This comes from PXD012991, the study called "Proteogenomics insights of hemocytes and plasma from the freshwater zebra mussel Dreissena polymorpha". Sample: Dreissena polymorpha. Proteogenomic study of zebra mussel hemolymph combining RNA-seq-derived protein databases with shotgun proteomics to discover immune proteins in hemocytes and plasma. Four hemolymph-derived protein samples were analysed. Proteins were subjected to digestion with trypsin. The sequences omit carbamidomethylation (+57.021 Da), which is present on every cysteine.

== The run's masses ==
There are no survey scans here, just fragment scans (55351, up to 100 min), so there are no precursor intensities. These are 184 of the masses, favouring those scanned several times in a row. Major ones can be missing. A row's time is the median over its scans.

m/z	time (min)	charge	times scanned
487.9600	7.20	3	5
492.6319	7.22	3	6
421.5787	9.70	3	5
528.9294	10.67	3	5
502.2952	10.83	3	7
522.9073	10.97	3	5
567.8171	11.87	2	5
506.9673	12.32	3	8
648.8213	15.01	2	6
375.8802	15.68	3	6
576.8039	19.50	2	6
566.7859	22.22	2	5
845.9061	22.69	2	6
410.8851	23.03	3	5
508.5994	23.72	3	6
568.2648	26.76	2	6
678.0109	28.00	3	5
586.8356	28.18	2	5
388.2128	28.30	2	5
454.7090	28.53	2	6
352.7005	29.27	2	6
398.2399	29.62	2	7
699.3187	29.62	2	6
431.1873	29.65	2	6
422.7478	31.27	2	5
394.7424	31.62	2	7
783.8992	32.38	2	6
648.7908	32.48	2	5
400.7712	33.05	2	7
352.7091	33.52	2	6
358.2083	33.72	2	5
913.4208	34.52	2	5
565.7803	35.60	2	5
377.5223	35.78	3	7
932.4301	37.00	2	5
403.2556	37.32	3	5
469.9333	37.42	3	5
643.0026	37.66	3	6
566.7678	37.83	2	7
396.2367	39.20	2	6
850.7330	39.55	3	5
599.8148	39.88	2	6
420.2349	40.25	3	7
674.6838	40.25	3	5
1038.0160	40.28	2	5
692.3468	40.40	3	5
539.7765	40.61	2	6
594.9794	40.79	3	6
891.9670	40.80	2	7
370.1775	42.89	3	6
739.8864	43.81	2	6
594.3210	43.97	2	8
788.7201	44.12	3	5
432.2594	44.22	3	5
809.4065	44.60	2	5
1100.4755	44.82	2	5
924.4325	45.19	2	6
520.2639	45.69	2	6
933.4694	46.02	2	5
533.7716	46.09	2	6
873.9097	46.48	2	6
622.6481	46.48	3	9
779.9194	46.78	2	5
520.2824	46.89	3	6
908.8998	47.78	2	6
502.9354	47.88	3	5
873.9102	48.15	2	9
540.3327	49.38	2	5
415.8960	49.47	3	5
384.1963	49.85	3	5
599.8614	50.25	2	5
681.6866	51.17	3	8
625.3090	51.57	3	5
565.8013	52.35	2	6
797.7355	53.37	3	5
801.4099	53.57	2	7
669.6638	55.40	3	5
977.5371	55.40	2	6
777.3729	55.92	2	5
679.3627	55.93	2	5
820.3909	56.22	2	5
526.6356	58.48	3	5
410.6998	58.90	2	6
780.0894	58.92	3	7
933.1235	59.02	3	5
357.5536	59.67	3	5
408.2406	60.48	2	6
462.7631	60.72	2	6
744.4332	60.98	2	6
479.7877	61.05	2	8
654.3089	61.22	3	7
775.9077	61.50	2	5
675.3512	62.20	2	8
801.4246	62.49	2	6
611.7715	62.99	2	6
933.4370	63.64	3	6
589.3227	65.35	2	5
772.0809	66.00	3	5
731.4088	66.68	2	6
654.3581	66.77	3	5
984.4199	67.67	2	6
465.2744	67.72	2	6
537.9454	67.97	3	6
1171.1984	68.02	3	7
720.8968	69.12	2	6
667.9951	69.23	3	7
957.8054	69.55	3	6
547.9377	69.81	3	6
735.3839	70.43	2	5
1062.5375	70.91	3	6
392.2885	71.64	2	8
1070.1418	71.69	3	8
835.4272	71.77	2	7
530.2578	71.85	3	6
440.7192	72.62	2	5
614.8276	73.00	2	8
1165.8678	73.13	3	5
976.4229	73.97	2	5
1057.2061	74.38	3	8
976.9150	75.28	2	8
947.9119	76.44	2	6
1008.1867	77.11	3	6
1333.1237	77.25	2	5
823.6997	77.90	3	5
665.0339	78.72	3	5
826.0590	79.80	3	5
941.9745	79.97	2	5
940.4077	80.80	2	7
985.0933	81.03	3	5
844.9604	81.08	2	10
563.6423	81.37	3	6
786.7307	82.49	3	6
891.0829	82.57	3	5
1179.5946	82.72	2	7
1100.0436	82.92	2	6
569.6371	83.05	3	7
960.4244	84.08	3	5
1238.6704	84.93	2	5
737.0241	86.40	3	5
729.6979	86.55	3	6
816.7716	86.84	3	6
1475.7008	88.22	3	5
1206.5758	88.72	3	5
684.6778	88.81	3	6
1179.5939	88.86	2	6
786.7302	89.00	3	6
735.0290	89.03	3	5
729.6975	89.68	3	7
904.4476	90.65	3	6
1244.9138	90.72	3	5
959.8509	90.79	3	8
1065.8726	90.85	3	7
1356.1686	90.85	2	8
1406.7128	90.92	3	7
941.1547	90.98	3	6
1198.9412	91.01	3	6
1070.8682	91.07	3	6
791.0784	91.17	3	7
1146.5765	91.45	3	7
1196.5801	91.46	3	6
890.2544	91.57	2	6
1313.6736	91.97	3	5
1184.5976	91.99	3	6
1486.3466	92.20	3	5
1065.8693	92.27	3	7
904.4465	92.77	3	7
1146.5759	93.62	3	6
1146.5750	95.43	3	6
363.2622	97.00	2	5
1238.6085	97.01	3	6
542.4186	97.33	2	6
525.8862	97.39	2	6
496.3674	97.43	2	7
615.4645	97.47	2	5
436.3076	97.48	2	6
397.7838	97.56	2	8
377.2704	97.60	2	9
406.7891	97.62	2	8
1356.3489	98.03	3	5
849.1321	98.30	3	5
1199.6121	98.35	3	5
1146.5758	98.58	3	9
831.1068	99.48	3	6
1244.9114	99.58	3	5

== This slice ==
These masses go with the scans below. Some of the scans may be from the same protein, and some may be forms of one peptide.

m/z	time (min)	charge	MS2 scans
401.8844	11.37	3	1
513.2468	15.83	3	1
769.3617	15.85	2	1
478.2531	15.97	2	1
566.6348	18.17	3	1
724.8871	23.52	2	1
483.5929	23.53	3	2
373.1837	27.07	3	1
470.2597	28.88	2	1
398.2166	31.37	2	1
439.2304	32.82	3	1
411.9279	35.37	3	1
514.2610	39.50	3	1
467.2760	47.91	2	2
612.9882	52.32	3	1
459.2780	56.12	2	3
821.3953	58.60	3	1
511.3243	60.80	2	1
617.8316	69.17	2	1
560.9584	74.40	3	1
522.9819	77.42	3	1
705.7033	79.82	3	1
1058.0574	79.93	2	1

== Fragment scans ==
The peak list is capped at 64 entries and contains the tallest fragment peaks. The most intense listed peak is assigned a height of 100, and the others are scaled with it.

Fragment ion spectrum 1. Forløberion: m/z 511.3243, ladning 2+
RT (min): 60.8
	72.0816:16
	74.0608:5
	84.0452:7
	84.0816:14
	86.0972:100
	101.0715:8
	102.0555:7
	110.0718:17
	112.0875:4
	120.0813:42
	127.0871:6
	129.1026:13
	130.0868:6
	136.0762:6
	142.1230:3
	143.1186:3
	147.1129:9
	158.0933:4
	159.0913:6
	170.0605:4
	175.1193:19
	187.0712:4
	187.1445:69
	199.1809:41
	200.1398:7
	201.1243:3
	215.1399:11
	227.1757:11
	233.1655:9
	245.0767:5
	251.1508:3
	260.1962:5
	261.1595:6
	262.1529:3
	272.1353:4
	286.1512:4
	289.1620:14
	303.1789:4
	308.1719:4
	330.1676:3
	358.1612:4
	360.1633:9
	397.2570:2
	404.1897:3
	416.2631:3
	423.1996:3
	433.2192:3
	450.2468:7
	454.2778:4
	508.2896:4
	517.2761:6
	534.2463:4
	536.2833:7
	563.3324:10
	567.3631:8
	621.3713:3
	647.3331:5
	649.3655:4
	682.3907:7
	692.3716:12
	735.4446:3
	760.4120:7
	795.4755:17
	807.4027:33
Leading candidate: LILDLGHLK
Conf.: 99%
From: Chorein N-terminal domain-containing protein (DPMN_029313, A0A9D4LYH3)
Peak annotations:
147.1129	y1
260.1962	y2
397.2570	y3
454.2778	y4
567.3631	y5
682.3907	y6
795.4755	y7
227.1757	b2
129.1026	y1-H2O
130.0868	y1-NH3
199.1809	a2
308.1719	int. LGH
423.1996	int. DLGH
84.0816	imm. K-NH3
86.0972	imm. L/I
110.0718	imm. H
Probable co-eluting peptide: TLDELFQR [z=2] - y1 175.1193, b2 215.1399, y2 303.1789, b3 330.1676, y3 450.2468, y4 563.3324, y5 692.3716, y6 807.4027

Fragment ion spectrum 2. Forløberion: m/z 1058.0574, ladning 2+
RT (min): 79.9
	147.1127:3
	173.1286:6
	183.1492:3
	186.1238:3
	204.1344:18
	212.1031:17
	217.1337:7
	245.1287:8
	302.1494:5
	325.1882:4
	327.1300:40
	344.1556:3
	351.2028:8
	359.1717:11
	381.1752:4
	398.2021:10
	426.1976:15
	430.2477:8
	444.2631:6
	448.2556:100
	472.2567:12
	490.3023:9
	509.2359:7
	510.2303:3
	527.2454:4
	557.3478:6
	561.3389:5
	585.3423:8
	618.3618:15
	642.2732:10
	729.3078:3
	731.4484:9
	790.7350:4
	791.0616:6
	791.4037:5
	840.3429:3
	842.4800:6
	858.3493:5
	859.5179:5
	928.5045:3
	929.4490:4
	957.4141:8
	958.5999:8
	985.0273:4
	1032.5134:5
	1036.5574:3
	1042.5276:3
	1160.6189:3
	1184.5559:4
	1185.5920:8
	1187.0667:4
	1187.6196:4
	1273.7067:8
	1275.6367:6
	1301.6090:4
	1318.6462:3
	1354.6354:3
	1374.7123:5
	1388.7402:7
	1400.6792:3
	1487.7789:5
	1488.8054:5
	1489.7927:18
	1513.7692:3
Leading candidate: SLPNDVTDSEVVQLGIPFGK
Conf.: 99%
From: RRM domain-containing protein (DPMN_081978, A0A9D4BIB9)
Peak annotations:
147.1127	y1
204.1344	y2
351.2028	y3
448.2556	y4
561.3389	y5
618.3618	y6
731.4484	y7
1273.7067	y12
1388.7402	y13
1489.7927	y14
527.2454	b5
186.1238	y2-H2O
430.2477	y4-H2O
842.4800	y8-NH3
509.2359	b5-H2O
173.1286	a2
212.1031	int. PN
217.1337	int. PF-CO
245.1287	int. PF
302.1494	int. PFG
325.1882	int. LPN
327.1300	int. PND
426.1976	int. PNDV
642.2732	int. PNDVTD

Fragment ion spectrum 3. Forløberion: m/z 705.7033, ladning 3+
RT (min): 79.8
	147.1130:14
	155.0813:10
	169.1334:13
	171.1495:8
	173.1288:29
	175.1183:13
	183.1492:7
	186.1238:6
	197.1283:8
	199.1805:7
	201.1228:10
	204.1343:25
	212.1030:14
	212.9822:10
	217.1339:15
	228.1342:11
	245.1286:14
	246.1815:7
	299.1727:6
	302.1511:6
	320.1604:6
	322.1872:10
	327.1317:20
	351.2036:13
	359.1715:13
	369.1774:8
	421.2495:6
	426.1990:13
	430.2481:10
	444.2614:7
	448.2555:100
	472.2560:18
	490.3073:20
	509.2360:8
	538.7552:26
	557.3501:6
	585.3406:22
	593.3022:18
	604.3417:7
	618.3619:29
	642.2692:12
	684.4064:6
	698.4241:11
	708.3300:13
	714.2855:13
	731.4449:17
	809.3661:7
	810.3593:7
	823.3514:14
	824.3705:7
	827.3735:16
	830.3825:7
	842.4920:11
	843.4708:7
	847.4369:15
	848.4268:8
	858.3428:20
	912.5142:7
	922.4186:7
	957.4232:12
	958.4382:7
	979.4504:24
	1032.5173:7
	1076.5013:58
The same neutral mass as scan 2, in a different charge state and at about the same time. The peaks in common include that scan's y1, y2, y3, y4, y6 and y7.
Leading candidate: SLPNDVTDSEVVQLGIPFGK
Conf.: 90%
From: RRM domain-containing protein (DPMN_081978, A0A9D4BIB9)
Peak annotations:
147.1130	y1
204.1343	y2
351.2036	y3
448.2555	y4
618.3619	y6
731.4449	y7
201.1228	b2
186.1238	y2-H2O
430.2481	y4-H2O
509.2360	b5-H2O
824.3705	b8-H2O
173.1288	a2
299.1727	int. QLG
302.1511	int. PFG
327.1317	int. PND
426.1990	int. PNDV
642.2692	int. PNDVTD

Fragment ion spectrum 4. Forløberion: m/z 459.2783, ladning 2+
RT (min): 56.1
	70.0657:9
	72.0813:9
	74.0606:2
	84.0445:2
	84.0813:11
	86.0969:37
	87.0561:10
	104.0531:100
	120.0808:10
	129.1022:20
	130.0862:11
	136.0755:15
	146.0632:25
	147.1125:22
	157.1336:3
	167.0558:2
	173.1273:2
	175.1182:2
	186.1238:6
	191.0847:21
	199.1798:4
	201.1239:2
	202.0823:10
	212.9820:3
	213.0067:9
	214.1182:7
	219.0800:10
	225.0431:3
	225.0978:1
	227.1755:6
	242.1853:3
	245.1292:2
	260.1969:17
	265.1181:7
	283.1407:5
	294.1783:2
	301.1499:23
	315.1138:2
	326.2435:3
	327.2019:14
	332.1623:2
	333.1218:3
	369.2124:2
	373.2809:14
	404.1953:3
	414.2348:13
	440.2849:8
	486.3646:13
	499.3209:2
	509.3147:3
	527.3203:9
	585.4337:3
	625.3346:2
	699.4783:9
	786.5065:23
Leading candidate: MSNVLLLK
Conf.: 99%
From: RRM domain-containing protein (DPMN_081978, A0A9D4BIB9)
Peak annotations:
147.1125	y1
260.1969	y2
373.2809	y3
486.3646	y4
585.4337	y5
699.4783	y6
786.5065	y7
219.0800	b2
333.1218	b3
129.1022	y1-H2O
130.0862	y1-NH3
242.1853	y2-H2O
315.1138	b3-H2O
191.0847	a2
186.1238	int. NV-CO
199.1798	int. LL-CO
202.0823	int. SN
214.1182	int. NV
227.1755	int. LL
283.1407	int. SNV-H2O
301.1499	int. SNV
326.2435	int. VLL
327.2019	int. NVL
414.2348	int. SNVL
440.2849	int. NVLL
72.0813	imm. V
84.0813	imm. K-NH3
86.0969	imm. L/I
87.0561	imm. N
104.0531	imm. M

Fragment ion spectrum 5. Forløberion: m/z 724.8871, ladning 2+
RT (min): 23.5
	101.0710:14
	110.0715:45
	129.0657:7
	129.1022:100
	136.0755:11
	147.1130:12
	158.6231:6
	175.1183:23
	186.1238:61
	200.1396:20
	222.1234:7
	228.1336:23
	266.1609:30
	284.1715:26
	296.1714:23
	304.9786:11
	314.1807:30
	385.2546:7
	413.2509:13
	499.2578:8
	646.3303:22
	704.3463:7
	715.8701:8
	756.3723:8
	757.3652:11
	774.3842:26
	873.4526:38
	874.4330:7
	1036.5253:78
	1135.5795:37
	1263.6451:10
Leading candidate: GKQVYVQFSQHK
Conf.: 99%
From: RRM domain-containing protein (DPMN_081978, A0A9D4BIB9)
Peak annotations:
147.1130	y1
284.1715	y2
499.2578	y4
646.3303	y5
774.3842	y6
873.4526	y7
1036.5253	y8
1135.5795	y9
1263.6451	y10
186.1238	b2
314.1807	b3
413.2509	b4
129.1022	y1-H2O
266.1609	y2-H2O
756.3723	y6-H2O
757.3652	y6-NH3
296.1714	b3-H2O
385.2546	a4
715.8701	precursor-H2O(2+)
200.1396	int. QV-CO
228.1336	int. QV
101.0710	imm. Q
110.0715	imm. H
136.0755	imm. Y

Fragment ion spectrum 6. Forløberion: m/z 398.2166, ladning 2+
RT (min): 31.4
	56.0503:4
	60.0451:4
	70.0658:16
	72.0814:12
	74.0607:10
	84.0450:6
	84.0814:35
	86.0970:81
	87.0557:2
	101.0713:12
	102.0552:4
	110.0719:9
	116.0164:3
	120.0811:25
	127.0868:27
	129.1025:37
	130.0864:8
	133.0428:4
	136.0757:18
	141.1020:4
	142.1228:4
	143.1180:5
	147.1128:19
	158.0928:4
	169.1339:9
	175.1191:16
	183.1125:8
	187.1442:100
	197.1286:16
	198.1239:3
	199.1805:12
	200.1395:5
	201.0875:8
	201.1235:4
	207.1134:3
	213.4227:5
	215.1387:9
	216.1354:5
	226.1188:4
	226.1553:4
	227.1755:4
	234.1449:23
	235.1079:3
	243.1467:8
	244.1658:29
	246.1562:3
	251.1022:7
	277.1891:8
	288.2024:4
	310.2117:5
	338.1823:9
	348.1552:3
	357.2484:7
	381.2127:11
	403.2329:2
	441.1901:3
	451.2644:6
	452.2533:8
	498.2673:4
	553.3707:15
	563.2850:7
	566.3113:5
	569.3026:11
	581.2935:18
Leading candidate: TIEAFSK
Conf.: 99%
From: Thioredoxin domain-containing protein (DPMN_183120, A0A9D4DIH0)
Peak annotations:
147.1128	y1
234.1449	y2
381.2127	y3
452.2533	y4
581.2935	y5
215.1387	b2
129.1025	y1-H2O
130.0864	y1-NH3
216.1354	y2-H2O
563.2850	y5-H2O
197.1286	b2-H2O
74.0607	a1
187.1442	a2
201.0875	int. EA
207.1134	int. FS-CO
235.1079	int. FS
348.1552	int. EAF
60.0451	imm. S
84.0450	imm. E-H2O
84.0814	imm. K-NH3
86.0970	imm. L/I
102.0552	imm. E
120.0811	imm. F

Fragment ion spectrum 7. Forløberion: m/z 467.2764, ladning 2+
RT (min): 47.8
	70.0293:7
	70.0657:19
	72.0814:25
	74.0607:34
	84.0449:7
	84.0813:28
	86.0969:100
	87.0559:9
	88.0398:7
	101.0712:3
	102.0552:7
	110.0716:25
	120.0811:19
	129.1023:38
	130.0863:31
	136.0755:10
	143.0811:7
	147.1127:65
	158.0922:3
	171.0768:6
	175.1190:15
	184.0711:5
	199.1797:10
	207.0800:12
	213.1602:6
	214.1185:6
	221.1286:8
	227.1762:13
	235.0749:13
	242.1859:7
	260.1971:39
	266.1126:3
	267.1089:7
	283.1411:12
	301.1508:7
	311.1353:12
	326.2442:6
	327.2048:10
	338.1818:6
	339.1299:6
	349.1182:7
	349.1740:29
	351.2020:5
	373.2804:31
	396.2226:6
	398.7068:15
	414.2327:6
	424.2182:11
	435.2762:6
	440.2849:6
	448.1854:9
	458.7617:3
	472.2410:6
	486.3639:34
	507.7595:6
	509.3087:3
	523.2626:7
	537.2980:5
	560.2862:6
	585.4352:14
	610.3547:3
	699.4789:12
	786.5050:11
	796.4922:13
Compared with scan 4, the neutral mass is about 16.00 Da heavier. Shared peaks include scan 4's y1, y2, y3, y4, y5, y6 and y7. Shifted by that mass: that scan's b2 to 235.0749, b3 to 349.1182.
Leading candidate: M[Oxidation]SNVLLLK
Conf.: 99%
From: RRM domain-containing protein (DPMN_081978, A0A9D4BIB9)
Peak annotations:
147.1127	y1
260.1971	y2
373.2804	y3
486.3639	y4
585.4352	y5
699.4789	y6
786.5050	y7
235.0749	b2
349.1182	b3
448.1854	b4
129.1023	y1-H2O
130.0863	y1-NH3
242.1859	y2-H2O
171.0768	b2-CH4SO
610.3547	b6-CH4SO
207.0800	a2
435.2762	precursor-CH4SO(2+)
458.7617	precursor-NH3(2+)
199.1797	int. LL-CO
213.1602	int. VL
214.1185	int. NV
227.1762	int. LL
283.1411	int. SNV-H2O
301.1508	int. SNV
326.2442	int. VLL
327.2048	int. NVL
414.2327	int. SNVL
440.2849	int. NVLL
72.0814	imm. V
84.0813	imm. K-NH3
86.0969	imm. L/I
87.0559	imm. N

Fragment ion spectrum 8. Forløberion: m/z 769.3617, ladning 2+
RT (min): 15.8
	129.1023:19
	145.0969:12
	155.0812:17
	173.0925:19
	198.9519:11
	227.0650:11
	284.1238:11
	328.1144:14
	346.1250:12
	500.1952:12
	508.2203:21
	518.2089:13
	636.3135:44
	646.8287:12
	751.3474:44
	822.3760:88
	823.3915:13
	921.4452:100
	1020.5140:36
Leading candidate: ATEDTVVADKNCSK
Conf.: 99%
From: proteasome endopeptidase complex (DPMN_149697, A0A9D4J2N7)
Peak annotations:
508.2203	y4
636.3135	y5
751.3474	y6
822.3760	y7
921.4452	y8
1020.5140	y9
173.0925	b2
518.2089	b5
129.1023	y1-H2O
155.0812	b2-H2O
284.1238	b3-H2O
500.1952	b5-H2O
145.0969	a2
328.1144	int. TED-H2O
346.1250	int. TED

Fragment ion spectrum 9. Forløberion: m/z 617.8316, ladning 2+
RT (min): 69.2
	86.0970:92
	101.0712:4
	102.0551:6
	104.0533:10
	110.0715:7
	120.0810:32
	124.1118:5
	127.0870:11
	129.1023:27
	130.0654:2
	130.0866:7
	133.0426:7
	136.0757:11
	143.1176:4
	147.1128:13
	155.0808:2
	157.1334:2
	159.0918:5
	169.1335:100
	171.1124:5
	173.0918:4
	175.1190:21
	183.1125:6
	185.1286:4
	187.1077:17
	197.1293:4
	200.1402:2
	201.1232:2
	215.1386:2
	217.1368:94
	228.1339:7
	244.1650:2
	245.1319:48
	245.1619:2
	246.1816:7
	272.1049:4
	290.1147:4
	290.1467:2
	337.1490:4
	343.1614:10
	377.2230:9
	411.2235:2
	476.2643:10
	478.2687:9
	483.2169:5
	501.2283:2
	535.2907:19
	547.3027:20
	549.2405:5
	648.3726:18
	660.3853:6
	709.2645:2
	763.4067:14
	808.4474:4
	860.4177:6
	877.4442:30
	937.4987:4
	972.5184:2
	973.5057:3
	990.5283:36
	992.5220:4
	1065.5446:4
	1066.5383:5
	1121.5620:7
Leading candidate: LMINDLGTMVK
Conf.: 99%
From: Chorein N-terminal domain-containing protein (DPMN_029313, A0A9D4LYH3)
Peak annotations:
147.1128	y1
246.1816	y2
377.2230	y3
478.2687	y4
535.2907	y5
648.3726	y6
763.4067	y7
877.4442	y8
990.5283	y9
1121.5620	y10
245.1319	b2
129.1023	y1-H2O
130.0866	y1-NH3
860.4177	y8-NH3
972.5184	y9-H2O
973.5057	y9-NH3
217.1368	a2
143.1176	int. LG-CO
171.1124	int. LG
200.1402	int. IN-CO
228.1339	int. IN
272.1049	int. GTM-H2O
290.1147	int. GTM
343.1614	int. IND
86.0970	imm. L/I
104.0533	imm. M

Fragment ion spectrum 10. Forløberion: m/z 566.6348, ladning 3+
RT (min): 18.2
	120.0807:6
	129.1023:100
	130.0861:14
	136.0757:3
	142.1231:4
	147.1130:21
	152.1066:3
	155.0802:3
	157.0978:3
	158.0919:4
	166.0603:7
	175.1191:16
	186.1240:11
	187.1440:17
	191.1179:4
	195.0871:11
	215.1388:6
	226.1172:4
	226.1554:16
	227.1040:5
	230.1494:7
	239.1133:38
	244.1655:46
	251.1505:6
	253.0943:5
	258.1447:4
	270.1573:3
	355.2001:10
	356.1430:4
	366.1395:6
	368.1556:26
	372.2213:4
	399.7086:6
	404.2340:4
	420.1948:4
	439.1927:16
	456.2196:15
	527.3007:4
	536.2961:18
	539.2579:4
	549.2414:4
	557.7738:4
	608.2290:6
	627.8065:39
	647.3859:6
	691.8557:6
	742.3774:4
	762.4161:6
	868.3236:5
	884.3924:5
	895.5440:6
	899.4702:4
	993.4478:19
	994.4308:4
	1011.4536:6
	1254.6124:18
Leading candidate: ITTKPEEHDFKQPK
Conf.: 99%
From: Chorein N-terminal domain-containing protein (DPMN_029313, A0A9D4LYH3)
Peak annotations:
147.1130	y1
244.1655	y2
372.2213	y3
647.3859	y5
762.4161	y6
899.4702	y7
1254.6124	y10
627.8065	y10(2+)
691.8557	y11(2+)
742.3774	y12(2+)
215.1388	b2
129.1023	y1-H2O
130.0861	y1-NH3
226.1554	y2-H2O
355.2001	y3-NH3
187.1440	a2
356.1430	int. PEE
608.2290	int. PEEHD
120.0807	imm. F

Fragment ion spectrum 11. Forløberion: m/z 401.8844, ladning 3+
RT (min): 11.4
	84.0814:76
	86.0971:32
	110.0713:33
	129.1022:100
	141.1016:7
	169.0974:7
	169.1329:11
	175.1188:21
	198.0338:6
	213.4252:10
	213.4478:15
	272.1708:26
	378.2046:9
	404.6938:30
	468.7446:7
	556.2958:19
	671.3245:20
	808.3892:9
Leading candidate: APVKHDFHPR
Conf.: 99%
From: PDZ domain-containing protein (DPMN_010109, A0A9D4S0R2)
Peak annotations:
175.1188	y1
272.1708	y2
556.2958	y4
671.3245	y5
808.3892	y6
404.6938	y6(2+)
468.7446	y7(2+)
378.2046	y9(3+)
169.0974	b2
141.1016	a2
84.0814	imm. K-NH3
110.0713	imm. H

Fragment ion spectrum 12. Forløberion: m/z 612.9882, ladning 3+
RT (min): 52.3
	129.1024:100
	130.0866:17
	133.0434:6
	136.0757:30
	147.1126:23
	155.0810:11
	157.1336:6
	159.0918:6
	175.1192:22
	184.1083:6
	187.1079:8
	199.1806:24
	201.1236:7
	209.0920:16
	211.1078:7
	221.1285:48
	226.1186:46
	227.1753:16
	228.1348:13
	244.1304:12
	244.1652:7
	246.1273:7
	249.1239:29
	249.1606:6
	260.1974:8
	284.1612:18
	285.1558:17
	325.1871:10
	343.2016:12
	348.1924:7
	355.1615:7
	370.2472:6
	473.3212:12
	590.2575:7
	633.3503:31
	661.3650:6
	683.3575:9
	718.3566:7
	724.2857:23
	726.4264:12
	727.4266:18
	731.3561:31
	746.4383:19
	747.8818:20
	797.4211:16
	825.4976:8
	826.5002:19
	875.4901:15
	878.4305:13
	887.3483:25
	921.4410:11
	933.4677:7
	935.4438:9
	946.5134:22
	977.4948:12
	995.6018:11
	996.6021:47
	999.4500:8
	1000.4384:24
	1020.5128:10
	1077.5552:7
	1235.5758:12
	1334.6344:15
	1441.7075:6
Leading candidate: DKVEYLRPFDEANIK
Conf.: 90%
From: proteasome endopeptidase complex (DPMN_149697, A0A9D4J2N7)
Peak annotations:
147.1126	y1
260.1974	y2
933.4677	y8
683.3575	y11(2+)
747.8818	y12(2+)
797.4211	y13(2+)
244.1304	b2
343.2016	b3
129.1024	y1-H2O
130.0866	y1-NH3
226.1186	b2-H2O
325.1871	b3-H2O
731.3561	b6-NH3
136.0757	imm. Y

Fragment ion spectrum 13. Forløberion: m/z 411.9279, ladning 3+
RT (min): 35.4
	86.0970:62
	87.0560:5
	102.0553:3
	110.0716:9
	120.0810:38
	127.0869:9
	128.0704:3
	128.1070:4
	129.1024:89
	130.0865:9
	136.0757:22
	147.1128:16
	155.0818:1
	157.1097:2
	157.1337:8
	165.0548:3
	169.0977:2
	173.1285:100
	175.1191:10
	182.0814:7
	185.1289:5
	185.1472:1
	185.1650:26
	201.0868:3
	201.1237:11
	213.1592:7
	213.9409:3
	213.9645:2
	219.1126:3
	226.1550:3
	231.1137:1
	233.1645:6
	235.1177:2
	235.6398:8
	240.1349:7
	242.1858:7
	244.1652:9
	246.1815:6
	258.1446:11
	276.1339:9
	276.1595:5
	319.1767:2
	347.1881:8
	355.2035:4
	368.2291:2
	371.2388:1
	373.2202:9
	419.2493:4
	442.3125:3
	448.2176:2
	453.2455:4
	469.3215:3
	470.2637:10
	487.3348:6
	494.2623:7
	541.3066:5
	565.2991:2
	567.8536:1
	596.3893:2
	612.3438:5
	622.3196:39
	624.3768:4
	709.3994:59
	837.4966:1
Leading candidate: VLALKPAAPPTR
Conf.: 99%
From: Chorein N-terminal domain-containing protein (DPMN_029313, A0A9D4LYH3)
Peak annotations:
175.1191	y1
373.2202	y3
235.6398	y4(2+)
541.3066	y5
612.3438	y6
709.3994	y7
355.2035	y7(2+)
837.4966	y8
419.2493	y8(2+)
567.8536	y11(2+)
213.1592	b2
157.1097	y1-H2O
453.2455	y4-NH3
185.1650	a2
240.1349	int. PAA
368.2291	int. KPAA
86.0970	imm. L/I

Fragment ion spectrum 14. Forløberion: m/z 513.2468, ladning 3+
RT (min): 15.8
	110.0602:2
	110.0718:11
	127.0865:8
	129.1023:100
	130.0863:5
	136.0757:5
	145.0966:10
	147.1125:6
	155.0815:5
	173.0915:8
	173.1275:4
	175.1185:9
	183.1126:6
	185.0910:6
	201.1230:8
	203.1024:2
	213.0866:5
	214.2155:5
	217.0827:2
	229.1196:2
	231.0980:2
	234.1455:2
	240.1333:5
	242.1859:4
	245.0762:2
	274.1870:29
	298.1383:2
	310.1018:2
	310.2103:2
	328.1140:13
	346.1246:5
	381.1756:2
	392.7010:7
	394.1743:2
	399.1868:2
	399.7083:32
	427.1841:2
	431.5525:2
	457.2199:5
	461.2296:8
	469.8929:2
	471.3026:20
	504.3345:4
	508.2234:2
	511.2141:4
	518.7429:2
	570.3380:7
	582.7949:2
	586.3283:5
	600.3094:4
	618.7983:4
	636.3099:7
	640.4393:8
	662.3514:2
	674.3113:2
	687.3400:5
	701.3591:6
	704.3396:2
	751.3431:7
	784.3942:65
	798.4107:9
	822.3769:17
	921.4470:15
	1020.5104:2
The same neutral mass as scan 8, in a different charge state and at about the same time. Recurring here: that scan's b2, y4, y5, y6, y7, y8 and y9.
Leading candidate: ATEDTVVADKNCSK
Conf.: 90%
From: proteasome endopeptidase complex (DPMN_149697, A0A9D4J2N7)
Peak annotations:
147.1125	y1
234.1455	y2
394.1743	y3
508.2234	y4
636.3099	y5
751.3431	y6
822.3769	y7
921.4470	y8
461.2296	y8(2+)
1020.5104	y9
618.7983	y11(2+)
173.0915	b2
129.1023	y1-H2O
130.0863	y1-NH3
674.3113	y12-H2O(2+)
155.0815	b2-H2O
145.0966	a2

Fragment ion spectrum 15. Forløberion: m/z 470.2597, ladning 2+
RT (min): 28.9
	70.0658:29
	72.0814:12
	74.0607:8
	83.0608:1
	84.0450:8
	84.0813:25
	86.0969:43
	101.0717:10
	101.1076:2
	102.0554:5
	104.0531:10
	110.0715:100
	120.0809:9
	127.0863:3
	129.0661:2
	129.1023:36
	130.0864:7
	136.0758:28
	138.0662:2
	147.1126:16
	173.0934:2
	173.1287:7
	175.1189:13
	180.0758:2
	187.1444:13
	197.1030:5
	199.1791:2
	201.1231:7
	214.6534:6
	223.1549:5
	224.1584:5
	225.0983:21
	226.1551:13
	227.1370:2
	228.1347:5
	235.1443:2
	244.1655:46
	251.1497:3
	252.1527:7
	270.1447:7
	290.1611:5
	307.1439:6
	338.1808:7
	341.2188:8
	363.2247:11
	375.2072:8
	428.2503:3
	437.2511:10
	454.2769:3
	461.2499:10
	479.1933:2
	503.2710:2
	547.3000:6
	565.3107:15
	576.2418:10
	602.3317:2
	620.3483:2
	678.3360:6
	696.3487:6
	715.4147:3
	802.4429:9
Leading candidate: HSLVQMPK
Conf.: 99%
From: RRM domain-containing protein (DPMN_081978, A0A9D4BIB9)
Peak annotations:
147.1126	y1
244.1655	y2
375.2072	y3
503.2710	y4
602.3317	y5
715.4147	y6
802.4429	y7
225.0983	b2
338.1808	b3
437.2511	b4
565.3107	b5
696.3487	b6
129.1023	y1-H2O
130.0864	y1-NH3
226.1551	y2-H2O
227.1370	y2-NH3
547.3000	b5-H2O
678.3360	b6-H2O
197.1030	a2
461.2499	precursor-H2O(2+)
173.1287	int. SL-CO
201.1231	int. SL
228.1347	int. VQ
341.2188	int. LVQ
428.2503	int. SLVQ
70.0658	imm. P
72.0814	imm. V
84.0450	imm. Q-NH3
84.0813	imm. K-NH3
86.0969	imm. L/I
101.0717	imm. Q
101.1076	imm. K
104.0531	imm. M
110.0715	imm. H

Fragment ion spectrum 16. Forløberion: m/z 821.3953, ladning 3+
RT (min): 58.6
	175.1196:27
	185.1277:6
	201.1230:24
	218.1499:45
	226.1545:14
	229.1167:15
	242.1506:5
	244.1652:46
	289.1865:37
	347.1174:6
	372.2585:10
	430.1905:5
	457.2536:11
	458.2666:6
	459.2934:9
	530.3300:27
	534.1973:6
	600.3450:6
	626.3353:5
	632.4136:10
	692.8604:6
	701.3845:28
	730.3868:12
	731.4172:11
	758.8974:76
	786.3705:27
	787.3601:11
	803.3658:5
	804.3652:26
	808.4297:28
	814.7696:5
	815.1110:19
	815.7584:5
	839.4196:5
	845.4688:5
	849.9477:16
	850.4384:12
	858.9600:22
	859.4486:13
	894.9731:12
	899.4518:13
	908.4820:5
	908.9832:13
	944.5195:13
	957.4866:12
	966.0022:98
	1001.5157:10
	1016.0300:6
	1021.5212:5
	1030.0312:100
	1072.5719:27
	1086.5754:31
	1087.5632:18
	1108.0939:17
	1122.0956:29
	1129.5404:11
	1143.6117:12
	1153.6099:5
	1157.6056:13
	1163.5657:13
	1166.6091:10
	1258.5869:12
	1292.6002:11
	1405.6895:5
Leading candidate: EVTIGKVDCTVETELCSAHGVR selected as M+2
Conf.: 80%
From: Thioredoxin domain-containing protein (DPMN_183120, A0A9D4DIH0), if the peptide is right
Peak annotations:
175.1196	y1
626.3353	y6
786.3705	y7
899.4518	y8
1129.5404	y10
1258.5869	y11
229.1167	b2
201.1230	a2

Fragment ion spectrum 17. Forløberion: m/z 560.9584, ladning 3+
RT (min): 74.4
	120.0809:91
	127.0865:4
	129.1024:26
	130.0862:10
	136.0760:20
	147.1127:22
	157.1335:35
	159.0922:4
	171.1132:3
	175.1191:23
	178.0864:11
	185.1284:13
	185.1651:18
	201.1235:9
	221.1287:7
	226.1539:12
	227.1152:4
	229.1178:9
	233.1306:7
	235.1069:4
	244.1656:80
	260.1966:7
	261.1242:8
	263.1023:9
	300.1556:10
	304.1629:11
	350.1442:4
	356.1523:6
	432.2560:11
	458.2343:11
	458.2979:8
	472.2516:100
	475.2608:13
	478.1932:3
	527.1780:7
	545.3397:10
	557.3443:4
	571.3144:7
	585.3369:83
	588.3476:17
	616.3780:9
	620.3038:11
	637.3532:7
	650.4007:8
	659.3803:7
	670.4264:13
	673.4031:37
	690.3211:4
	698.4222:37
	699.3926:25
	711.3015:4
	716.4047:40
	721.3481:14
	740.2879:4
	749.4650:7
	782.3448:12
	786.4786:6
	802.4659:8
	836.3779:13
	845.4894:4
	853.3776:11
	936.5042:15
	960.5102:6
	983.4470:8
Leading candidate: SRLDIIFDTFNDPK
Conf.: 99%
From: Tumor necrosis factor alpha-induced protein 8-like protein (DPMN_110394, A0A9D4QMV9)
Peak annotations:
147.1127	y1
244.1656	y2
620.3038	y5
721.3481	y6
836.3779	y7
983.4470	y8
472.2516	b4
585.3369	b5
698.4222	b6
845.4894	b7
960.5102	b8
129.1024	y1-H2O
130.0862	y1-NH3
226.1539	y2-H2O
227.1152	b2-NH3
557.3443	a5
670.4264	a6
201.1235	int. LD-CO
229.1178	int. LD
235.1069	int. FD-CO
263.1023	int. FD
478.1932	int. DTFN
120.0809	imm. F

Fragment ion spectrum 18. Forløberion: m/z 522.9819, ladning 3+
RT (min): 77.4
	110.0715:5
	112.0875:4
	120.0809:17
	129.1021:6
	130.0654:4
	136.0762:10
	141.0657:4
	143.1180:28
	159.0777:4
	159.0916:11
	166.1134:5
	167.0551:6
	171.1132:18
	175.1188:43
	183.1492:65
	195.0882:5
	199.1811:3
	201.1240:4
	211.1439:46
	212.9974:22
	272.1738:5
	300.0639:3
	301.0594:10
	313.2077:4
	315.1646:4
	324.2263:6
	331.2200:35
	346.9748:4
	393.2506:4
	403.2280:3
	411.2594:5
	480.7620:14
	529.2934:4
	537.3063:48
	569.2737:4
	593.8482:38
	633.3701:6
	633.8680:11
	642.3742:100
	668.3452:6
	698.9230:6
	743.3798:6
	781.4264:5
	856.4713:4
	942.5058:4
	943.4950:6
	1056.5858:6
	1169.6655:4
Leading candidate: GLIPLLSLNISDRR
Conf.: 99%
From: Chorein N-terminal domain-containing protein (DPMN_029313, A0A9D4LYH3)
Peak annotations:
175.1188	y1
331.2200	y2
166.1134	y2(2+)
480.7620	y8(2+)
537.3063	y9(2+)
593.8482	y10(2+)
642.3742	y11(2+)
698.9230	y12(2+)
171.1132	b2
313.2077	y2-H2O
743.3798	y6-NH3
942.5058	y8-H2O
943.4950	y8-NH3
1056.5858	y9-NH3
1169.6655	y10-NH3
633.3701	y11-H2O(2+)
143.1180	a2
183.1492	int. IP-CO
201.1240	int. LS
211.1439	int. IP
315.1646	int. SLN
324.2263	int. LIP
411.2594	int. PLLS
112.0875	imm. R-NH3

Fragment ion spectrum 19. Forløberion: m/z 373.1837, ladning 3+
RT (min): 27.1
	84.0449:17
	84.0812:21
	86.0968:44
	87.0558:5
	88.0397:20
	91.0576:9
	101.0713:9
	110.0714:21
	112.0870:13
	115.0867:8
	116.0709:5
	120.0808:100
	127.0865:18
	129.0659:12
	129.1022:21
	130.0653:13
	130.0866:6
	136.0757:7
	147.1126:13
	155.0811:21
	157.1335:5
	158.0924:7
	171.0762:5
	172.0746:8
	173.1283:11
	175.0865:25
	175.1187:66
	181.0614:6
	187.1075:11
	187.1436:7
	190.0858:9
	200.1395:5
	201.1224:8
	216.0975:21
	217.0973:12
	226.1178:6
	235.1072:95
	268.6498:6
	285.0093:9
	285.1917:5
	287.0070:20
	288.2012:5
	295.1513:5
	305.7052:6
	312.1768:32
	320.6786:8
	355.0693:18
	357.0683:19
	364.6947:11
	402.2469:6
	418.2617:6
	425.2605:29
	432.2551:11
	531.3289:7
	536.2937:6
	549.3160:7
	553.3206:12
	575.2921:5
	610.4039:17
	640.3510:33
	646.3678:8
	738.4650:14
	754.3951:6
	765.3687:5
Leading candidate: DFTNSQLHR
Conf.: 99%
From: RRM domain-containing protein (DPMN_081978, A0A9D4BIB9)
Peak annotations:
175.1187	y1
312.1768	y2
425.2605	y3
553.3206	y4
640.3510	y5
320.6786	y5(2+)
754.3951	y6
158.0924	y1-NH3
295.1513	y2-NH3
536.2937	y4-NH3
268.6498	y4-NH3(2+)
88.0397	a1
235.1072	a2
216.0975	int. TN
84.0449	imm. Q-NH3
86.0968	imm. L/I
87.0558	imm. N
101.0713	imm. Q
110.0714	imm. H
112.0870	imm. R-NH3
120.0808	imm. F

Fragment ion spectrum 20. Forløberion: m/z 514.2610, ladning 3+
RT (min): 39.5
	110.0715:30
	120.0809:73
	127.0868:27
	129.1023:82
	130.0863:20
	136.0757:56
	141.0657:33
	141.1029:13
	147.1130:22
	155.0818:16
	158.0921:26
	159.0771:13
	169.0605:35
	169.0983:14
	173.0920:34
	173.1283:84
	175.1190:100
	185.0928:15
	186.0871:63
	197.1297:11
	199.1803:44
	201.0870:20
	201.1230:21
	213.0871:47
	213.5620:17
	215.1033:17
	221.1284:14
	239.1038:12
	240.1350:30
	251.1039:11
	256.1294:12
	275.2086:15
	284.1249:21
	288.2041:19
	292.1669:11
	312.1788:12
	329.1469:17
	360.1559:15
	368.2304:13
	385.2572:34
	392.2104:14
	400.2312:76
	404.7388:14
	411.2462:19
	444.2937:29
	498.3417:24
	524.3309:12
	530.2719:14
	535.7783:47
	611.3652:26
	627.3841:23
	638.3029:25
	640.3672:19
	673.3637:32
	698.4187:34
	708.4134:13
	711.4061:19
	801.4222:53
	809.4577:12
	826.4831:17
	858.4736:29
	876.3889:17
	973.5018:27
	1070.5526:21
Leading candidate: ANVDAPDFATTYKK
Conf.: 99%
From: Chorein N-terminal domain-containing protein (DPMN_029313, A0A9D4LYH3)
Peak annotations:
147.1130	y1
275.2086	y2
640.3672	y5
711.4061	y6
858.4736	y7
973.5018	y8
1070.5526	y9
535.7783	y9(2+)
186.0871	b2
129.1023	y1-H2O
130.0863	y1-NH3
169.0605	b2-NH3
158.0921	a2
284.1249	int. DAP
329.1469	int. NVD
360.1559	int. PDF
120.0809	imm. F
136.0757	imm. Y

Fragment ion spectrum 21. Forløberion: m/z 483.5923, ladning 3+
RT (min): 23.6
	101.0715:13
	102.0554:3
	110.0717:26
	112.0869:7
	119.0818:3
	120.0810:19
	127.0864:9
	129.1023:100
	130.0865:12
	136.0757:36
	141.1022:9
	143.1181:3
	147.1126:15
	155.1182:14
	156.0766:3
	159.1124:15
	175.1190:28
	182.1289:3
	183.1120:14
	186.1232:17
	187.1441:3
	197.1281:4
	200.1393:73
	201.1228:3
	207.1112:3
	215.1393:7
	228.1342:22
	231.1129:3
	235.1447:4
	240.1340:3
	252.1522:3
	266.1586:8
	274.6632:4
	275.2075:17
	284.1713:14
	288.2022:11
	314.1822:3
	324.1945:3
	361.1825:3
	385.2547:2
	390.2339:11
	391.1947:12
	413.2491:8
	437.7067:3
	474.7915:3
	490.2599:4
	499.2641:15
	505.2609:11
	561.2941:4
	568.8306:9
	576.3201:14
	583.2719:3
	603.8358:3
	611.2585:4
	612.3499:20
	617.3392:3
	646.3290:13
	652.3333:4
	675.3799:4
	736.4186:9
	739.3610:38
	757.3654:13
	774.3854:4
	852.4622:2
Same neutral mass as scan 5, at another charge and at about the same time. The peaks in common include that scan's b2, b3, b4, y1, y2, y4, y5 and y6.
Leading candidate: GKQVYVQFSQHK
Conf.: 99%
From: RRM domain-containing protein (DPMN_081978, A0A9D4BIB9)
Peak annotations:
147.1126	y1
284.1713	y2
499.2641	y4
646.3290	y5
774.3854	y6
186.1232	b2
314.1822	b3
413.2491	b4
576.3201	b5
675.3799	b6
129.1023	y1-H2O
130.0865	y1-NH3
266.1586	y2-H2O
757.3654	y6-NH3
385.2547	a4
391.1947	int. QVY
101.0715	imm. Q
110.0717	imm. H
120.0810	imm. F
136.0757	imm. Y

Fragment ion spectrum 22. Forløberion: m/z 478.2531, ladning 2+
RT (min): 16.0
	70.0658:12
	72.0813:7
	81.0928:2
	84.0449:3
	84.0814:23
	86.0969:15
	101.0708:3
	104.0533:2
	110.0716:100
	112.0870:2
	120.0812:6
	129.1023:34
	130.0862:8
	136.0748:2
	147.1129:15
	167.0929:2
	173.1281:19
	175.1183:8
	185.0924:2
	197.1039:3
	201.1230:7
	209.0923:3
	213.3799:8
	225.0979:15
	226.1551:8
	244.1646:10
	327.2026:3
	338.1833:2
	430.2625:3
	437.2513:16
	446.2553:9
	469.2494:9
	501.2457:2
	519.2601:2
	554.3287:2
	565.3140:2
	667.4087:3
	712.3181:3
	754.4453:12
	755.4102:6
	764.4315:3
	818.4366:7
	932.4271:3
Against scan 15, the neutral mass is about 15.99 Da heavier. The peaks in common include that scan's b2, b3, b4, b5, y1 and y2. Shifted by that mass: scan 15's y4 to 519.2601, y7 to 818.4366.
Leading candidate: HSLVQM[Oxidation]PK
Conf.: 99%
From: RRM domain-containing protein (DPMN_081978, A0A9D4BIB9)
Peak annotations:
147.1129	y1
244.1646	y2
519.2601	y4
818.4366	y7
225.0979	b2
338.1833	b3
437.2513	b4
565.3140	b5
129.1023	y1-H2O
130.0862	y1-NH3
226.1551	y2-H2O
327.2026	y3-CH4SO
501.2457	y4-H2O
554.3287	y5-CH4SO
754.4453	y7-CH4SO
197.1039	a2
446.2553	precursor-CH4SO(2+)
469.2494	precursor-H2O(2+)
173.1281	int. SL-CO
201.1230	int. SL
70.0658	imm. P
72.0813	imm. V
84.0449	imm. Q-NH3
84.0814	imm. K-NH3
86.0969	imm. L/I
101.0708	imm. Q
104.0533	imm. M
110.0716	imm. H

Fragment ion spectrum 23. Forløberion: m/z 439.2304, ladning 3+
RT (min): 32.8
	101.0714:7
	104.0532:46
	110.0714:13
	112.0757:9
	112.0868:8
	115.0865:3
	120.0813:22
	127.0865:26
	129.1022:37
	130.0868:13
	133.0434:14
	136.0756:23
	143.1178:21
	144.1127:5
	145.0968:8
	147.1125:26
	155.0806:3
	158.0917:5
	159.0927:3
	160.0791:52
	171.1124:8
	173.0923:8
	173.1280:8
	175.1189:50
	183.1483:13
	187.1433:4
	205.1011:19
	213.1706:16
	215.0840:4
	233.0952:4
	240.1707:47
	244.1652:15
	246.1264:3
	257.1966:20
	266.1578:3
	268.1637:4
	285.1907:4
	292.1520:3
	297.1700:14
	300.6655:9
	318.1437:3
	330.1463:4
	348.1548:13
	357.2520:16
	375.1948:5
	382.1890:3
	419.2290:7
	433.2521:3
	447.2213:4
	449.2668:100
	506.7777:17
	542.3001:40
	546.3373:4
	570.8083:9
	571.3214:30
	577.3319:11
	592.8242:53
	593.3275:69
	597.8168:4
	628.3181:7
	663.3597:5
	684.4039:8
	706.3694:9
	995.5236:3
Leading candidate: MTADGRLPVAER
Conf.: 99%
From: Mitochondrial 2-oxoglutarate/malate carrier protein (DPMN_124131, A0A9D4GS61)
Peak annotations:
175.1189	y1
375.1948	y3
571.3214	y5
684.4039	y6
449.2668	y8(2+)
506.7777	y9(2+)
542.3001	y10(2+)
592.8242	y11(2+)
233.0952	b2
158.0917	y1-NH3
995.5236	y9-NH3
215.0840	b2-H2O
205.1011	a2
268.1637	int. PVA
104.0532	imm. M
112.0868	imm. R-NH3
593.3275	y11(2+)+i

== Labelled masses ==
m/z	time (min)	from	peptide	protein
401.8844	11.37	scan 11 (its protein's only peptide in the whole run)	APVKHDFHPR	PDZ domain-containing protein (A0A9D4S0R2) (rests on one peptide)
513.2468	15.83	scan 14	ATEDTVVADKNCSK	proteasome endopeptidase complex (A0A9D4J2N7)
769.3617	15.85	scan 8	ATEDTVVADKNCSK	proteasome endopeptidase complex (A0A9D4J2N7)
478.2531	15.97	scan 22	HSLVQM[Oxidation]PK	RRM domain-containing protein (A0A9D4BIB9)
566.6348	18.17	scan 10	ITTKPEEHDFKQPK	Chorein N-terminal domain-containing protein (A0A9D4LYH3)
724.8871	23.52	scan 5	GKQVYVQFSQHK	RRM domain-containing protein (A0A9D4BIB9)
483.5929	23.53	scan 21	GKQVYVQFSQHK	RRM domain-containing protein (A0A9D4BIB9)
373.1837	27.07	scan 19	DFTNSQLHR	RRM domain-containing protein (A0A9D4BIB9)
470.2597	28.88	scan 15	HSLVQMPK	RRM domain-containing protein (A0A9D4BIB9)
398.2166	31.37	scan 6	TIEAFSK	Thioredoxin domain-containing protein (A0A9D4DIH0)
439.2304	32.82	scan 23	MTADGRLPVAER	Mitochondrial 2-oxoglutarate/malate carrier protein (A0A9D4GS61)
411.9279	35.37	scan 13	VLALKPAAPPTR	Chorein N-terminal domain-containing protein (A0A9D4LYH3)
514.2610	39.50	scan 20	ANVDAPDFATTYKK	Chorein N-terminal domain-containing protein (A0A9D4LYH3)
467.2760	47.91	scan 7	M[Oxidation]SNVLLLK	RRM domain-containing protein (A0A9D4BIB9)
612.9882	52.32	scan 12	DKVEYLRPFDEANIK	proteasome endopeptidase complex (A0A9D4J2N7)
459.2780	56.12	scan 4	MSNVLLLK	RRM domain-containing protein (A0A9D4BIB9)
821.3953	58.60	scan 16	EVTIGKVDCTVETELCSAHGVR selected as M+2 (uncertain)	Thioredoxin domain-containing protein (A0A9D4DIH0), if the peptide is right
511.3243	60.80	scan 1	LILDLGHLK	Chorein N-terminal domain-containing protein (A0A9D4LYH3)
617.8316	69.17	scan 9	LMINDLGTMVK	Chorein N-terminal domain-containing protein (A0A9D4LYH3)
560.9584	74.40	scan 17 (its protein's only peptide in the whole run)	SRLDIIFDTFNDPK	Tumor necrosis factor alpha-induced protein 8-like protein (A0A9D4QMV9) (rests on one peptide)
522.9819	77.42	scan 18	GLIPLLSLNISDRR	Chorein N-terminal domain-containing protein (A0A9D4LYH3)
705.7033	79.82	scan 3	SLPNDVTDSEVVQLGIPFGK	RRM domain-containing protein (A0A9D4BIB9)
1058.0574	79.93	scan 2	SLPNDVTDSEVVQLGIPFGK	RRM domain-containing protein (A0A9D4BIB9)

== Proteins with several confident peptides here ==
- Scans 1, 9, 10, 13, 18 and 20: 6 peptides of Chorein N-terminal domain-containing protein (DPMN_029313, A0A9D4LYH3). These scans cover residues 202-215, 618-626, 713-726, 773-784, 823-833 and 887-900 of its 946 residues.
- Scans 2, 3, 4, 5, 7, 15, 19, 21 and 22: 5 peptides of RRM domain-containing protein (DPMN_081978, A0A9D4BIB9). These scans cover residues 125-152, 183-194, 528-535 and 546-554 of its 647 residues.
- Scans 8, 12 and 14: 2 peptides of proteasome endopeptidase complex (DPMN_149697, A0A9D4J2N7). These scans cover residues 11-24 and 172-186 of its 231 residues.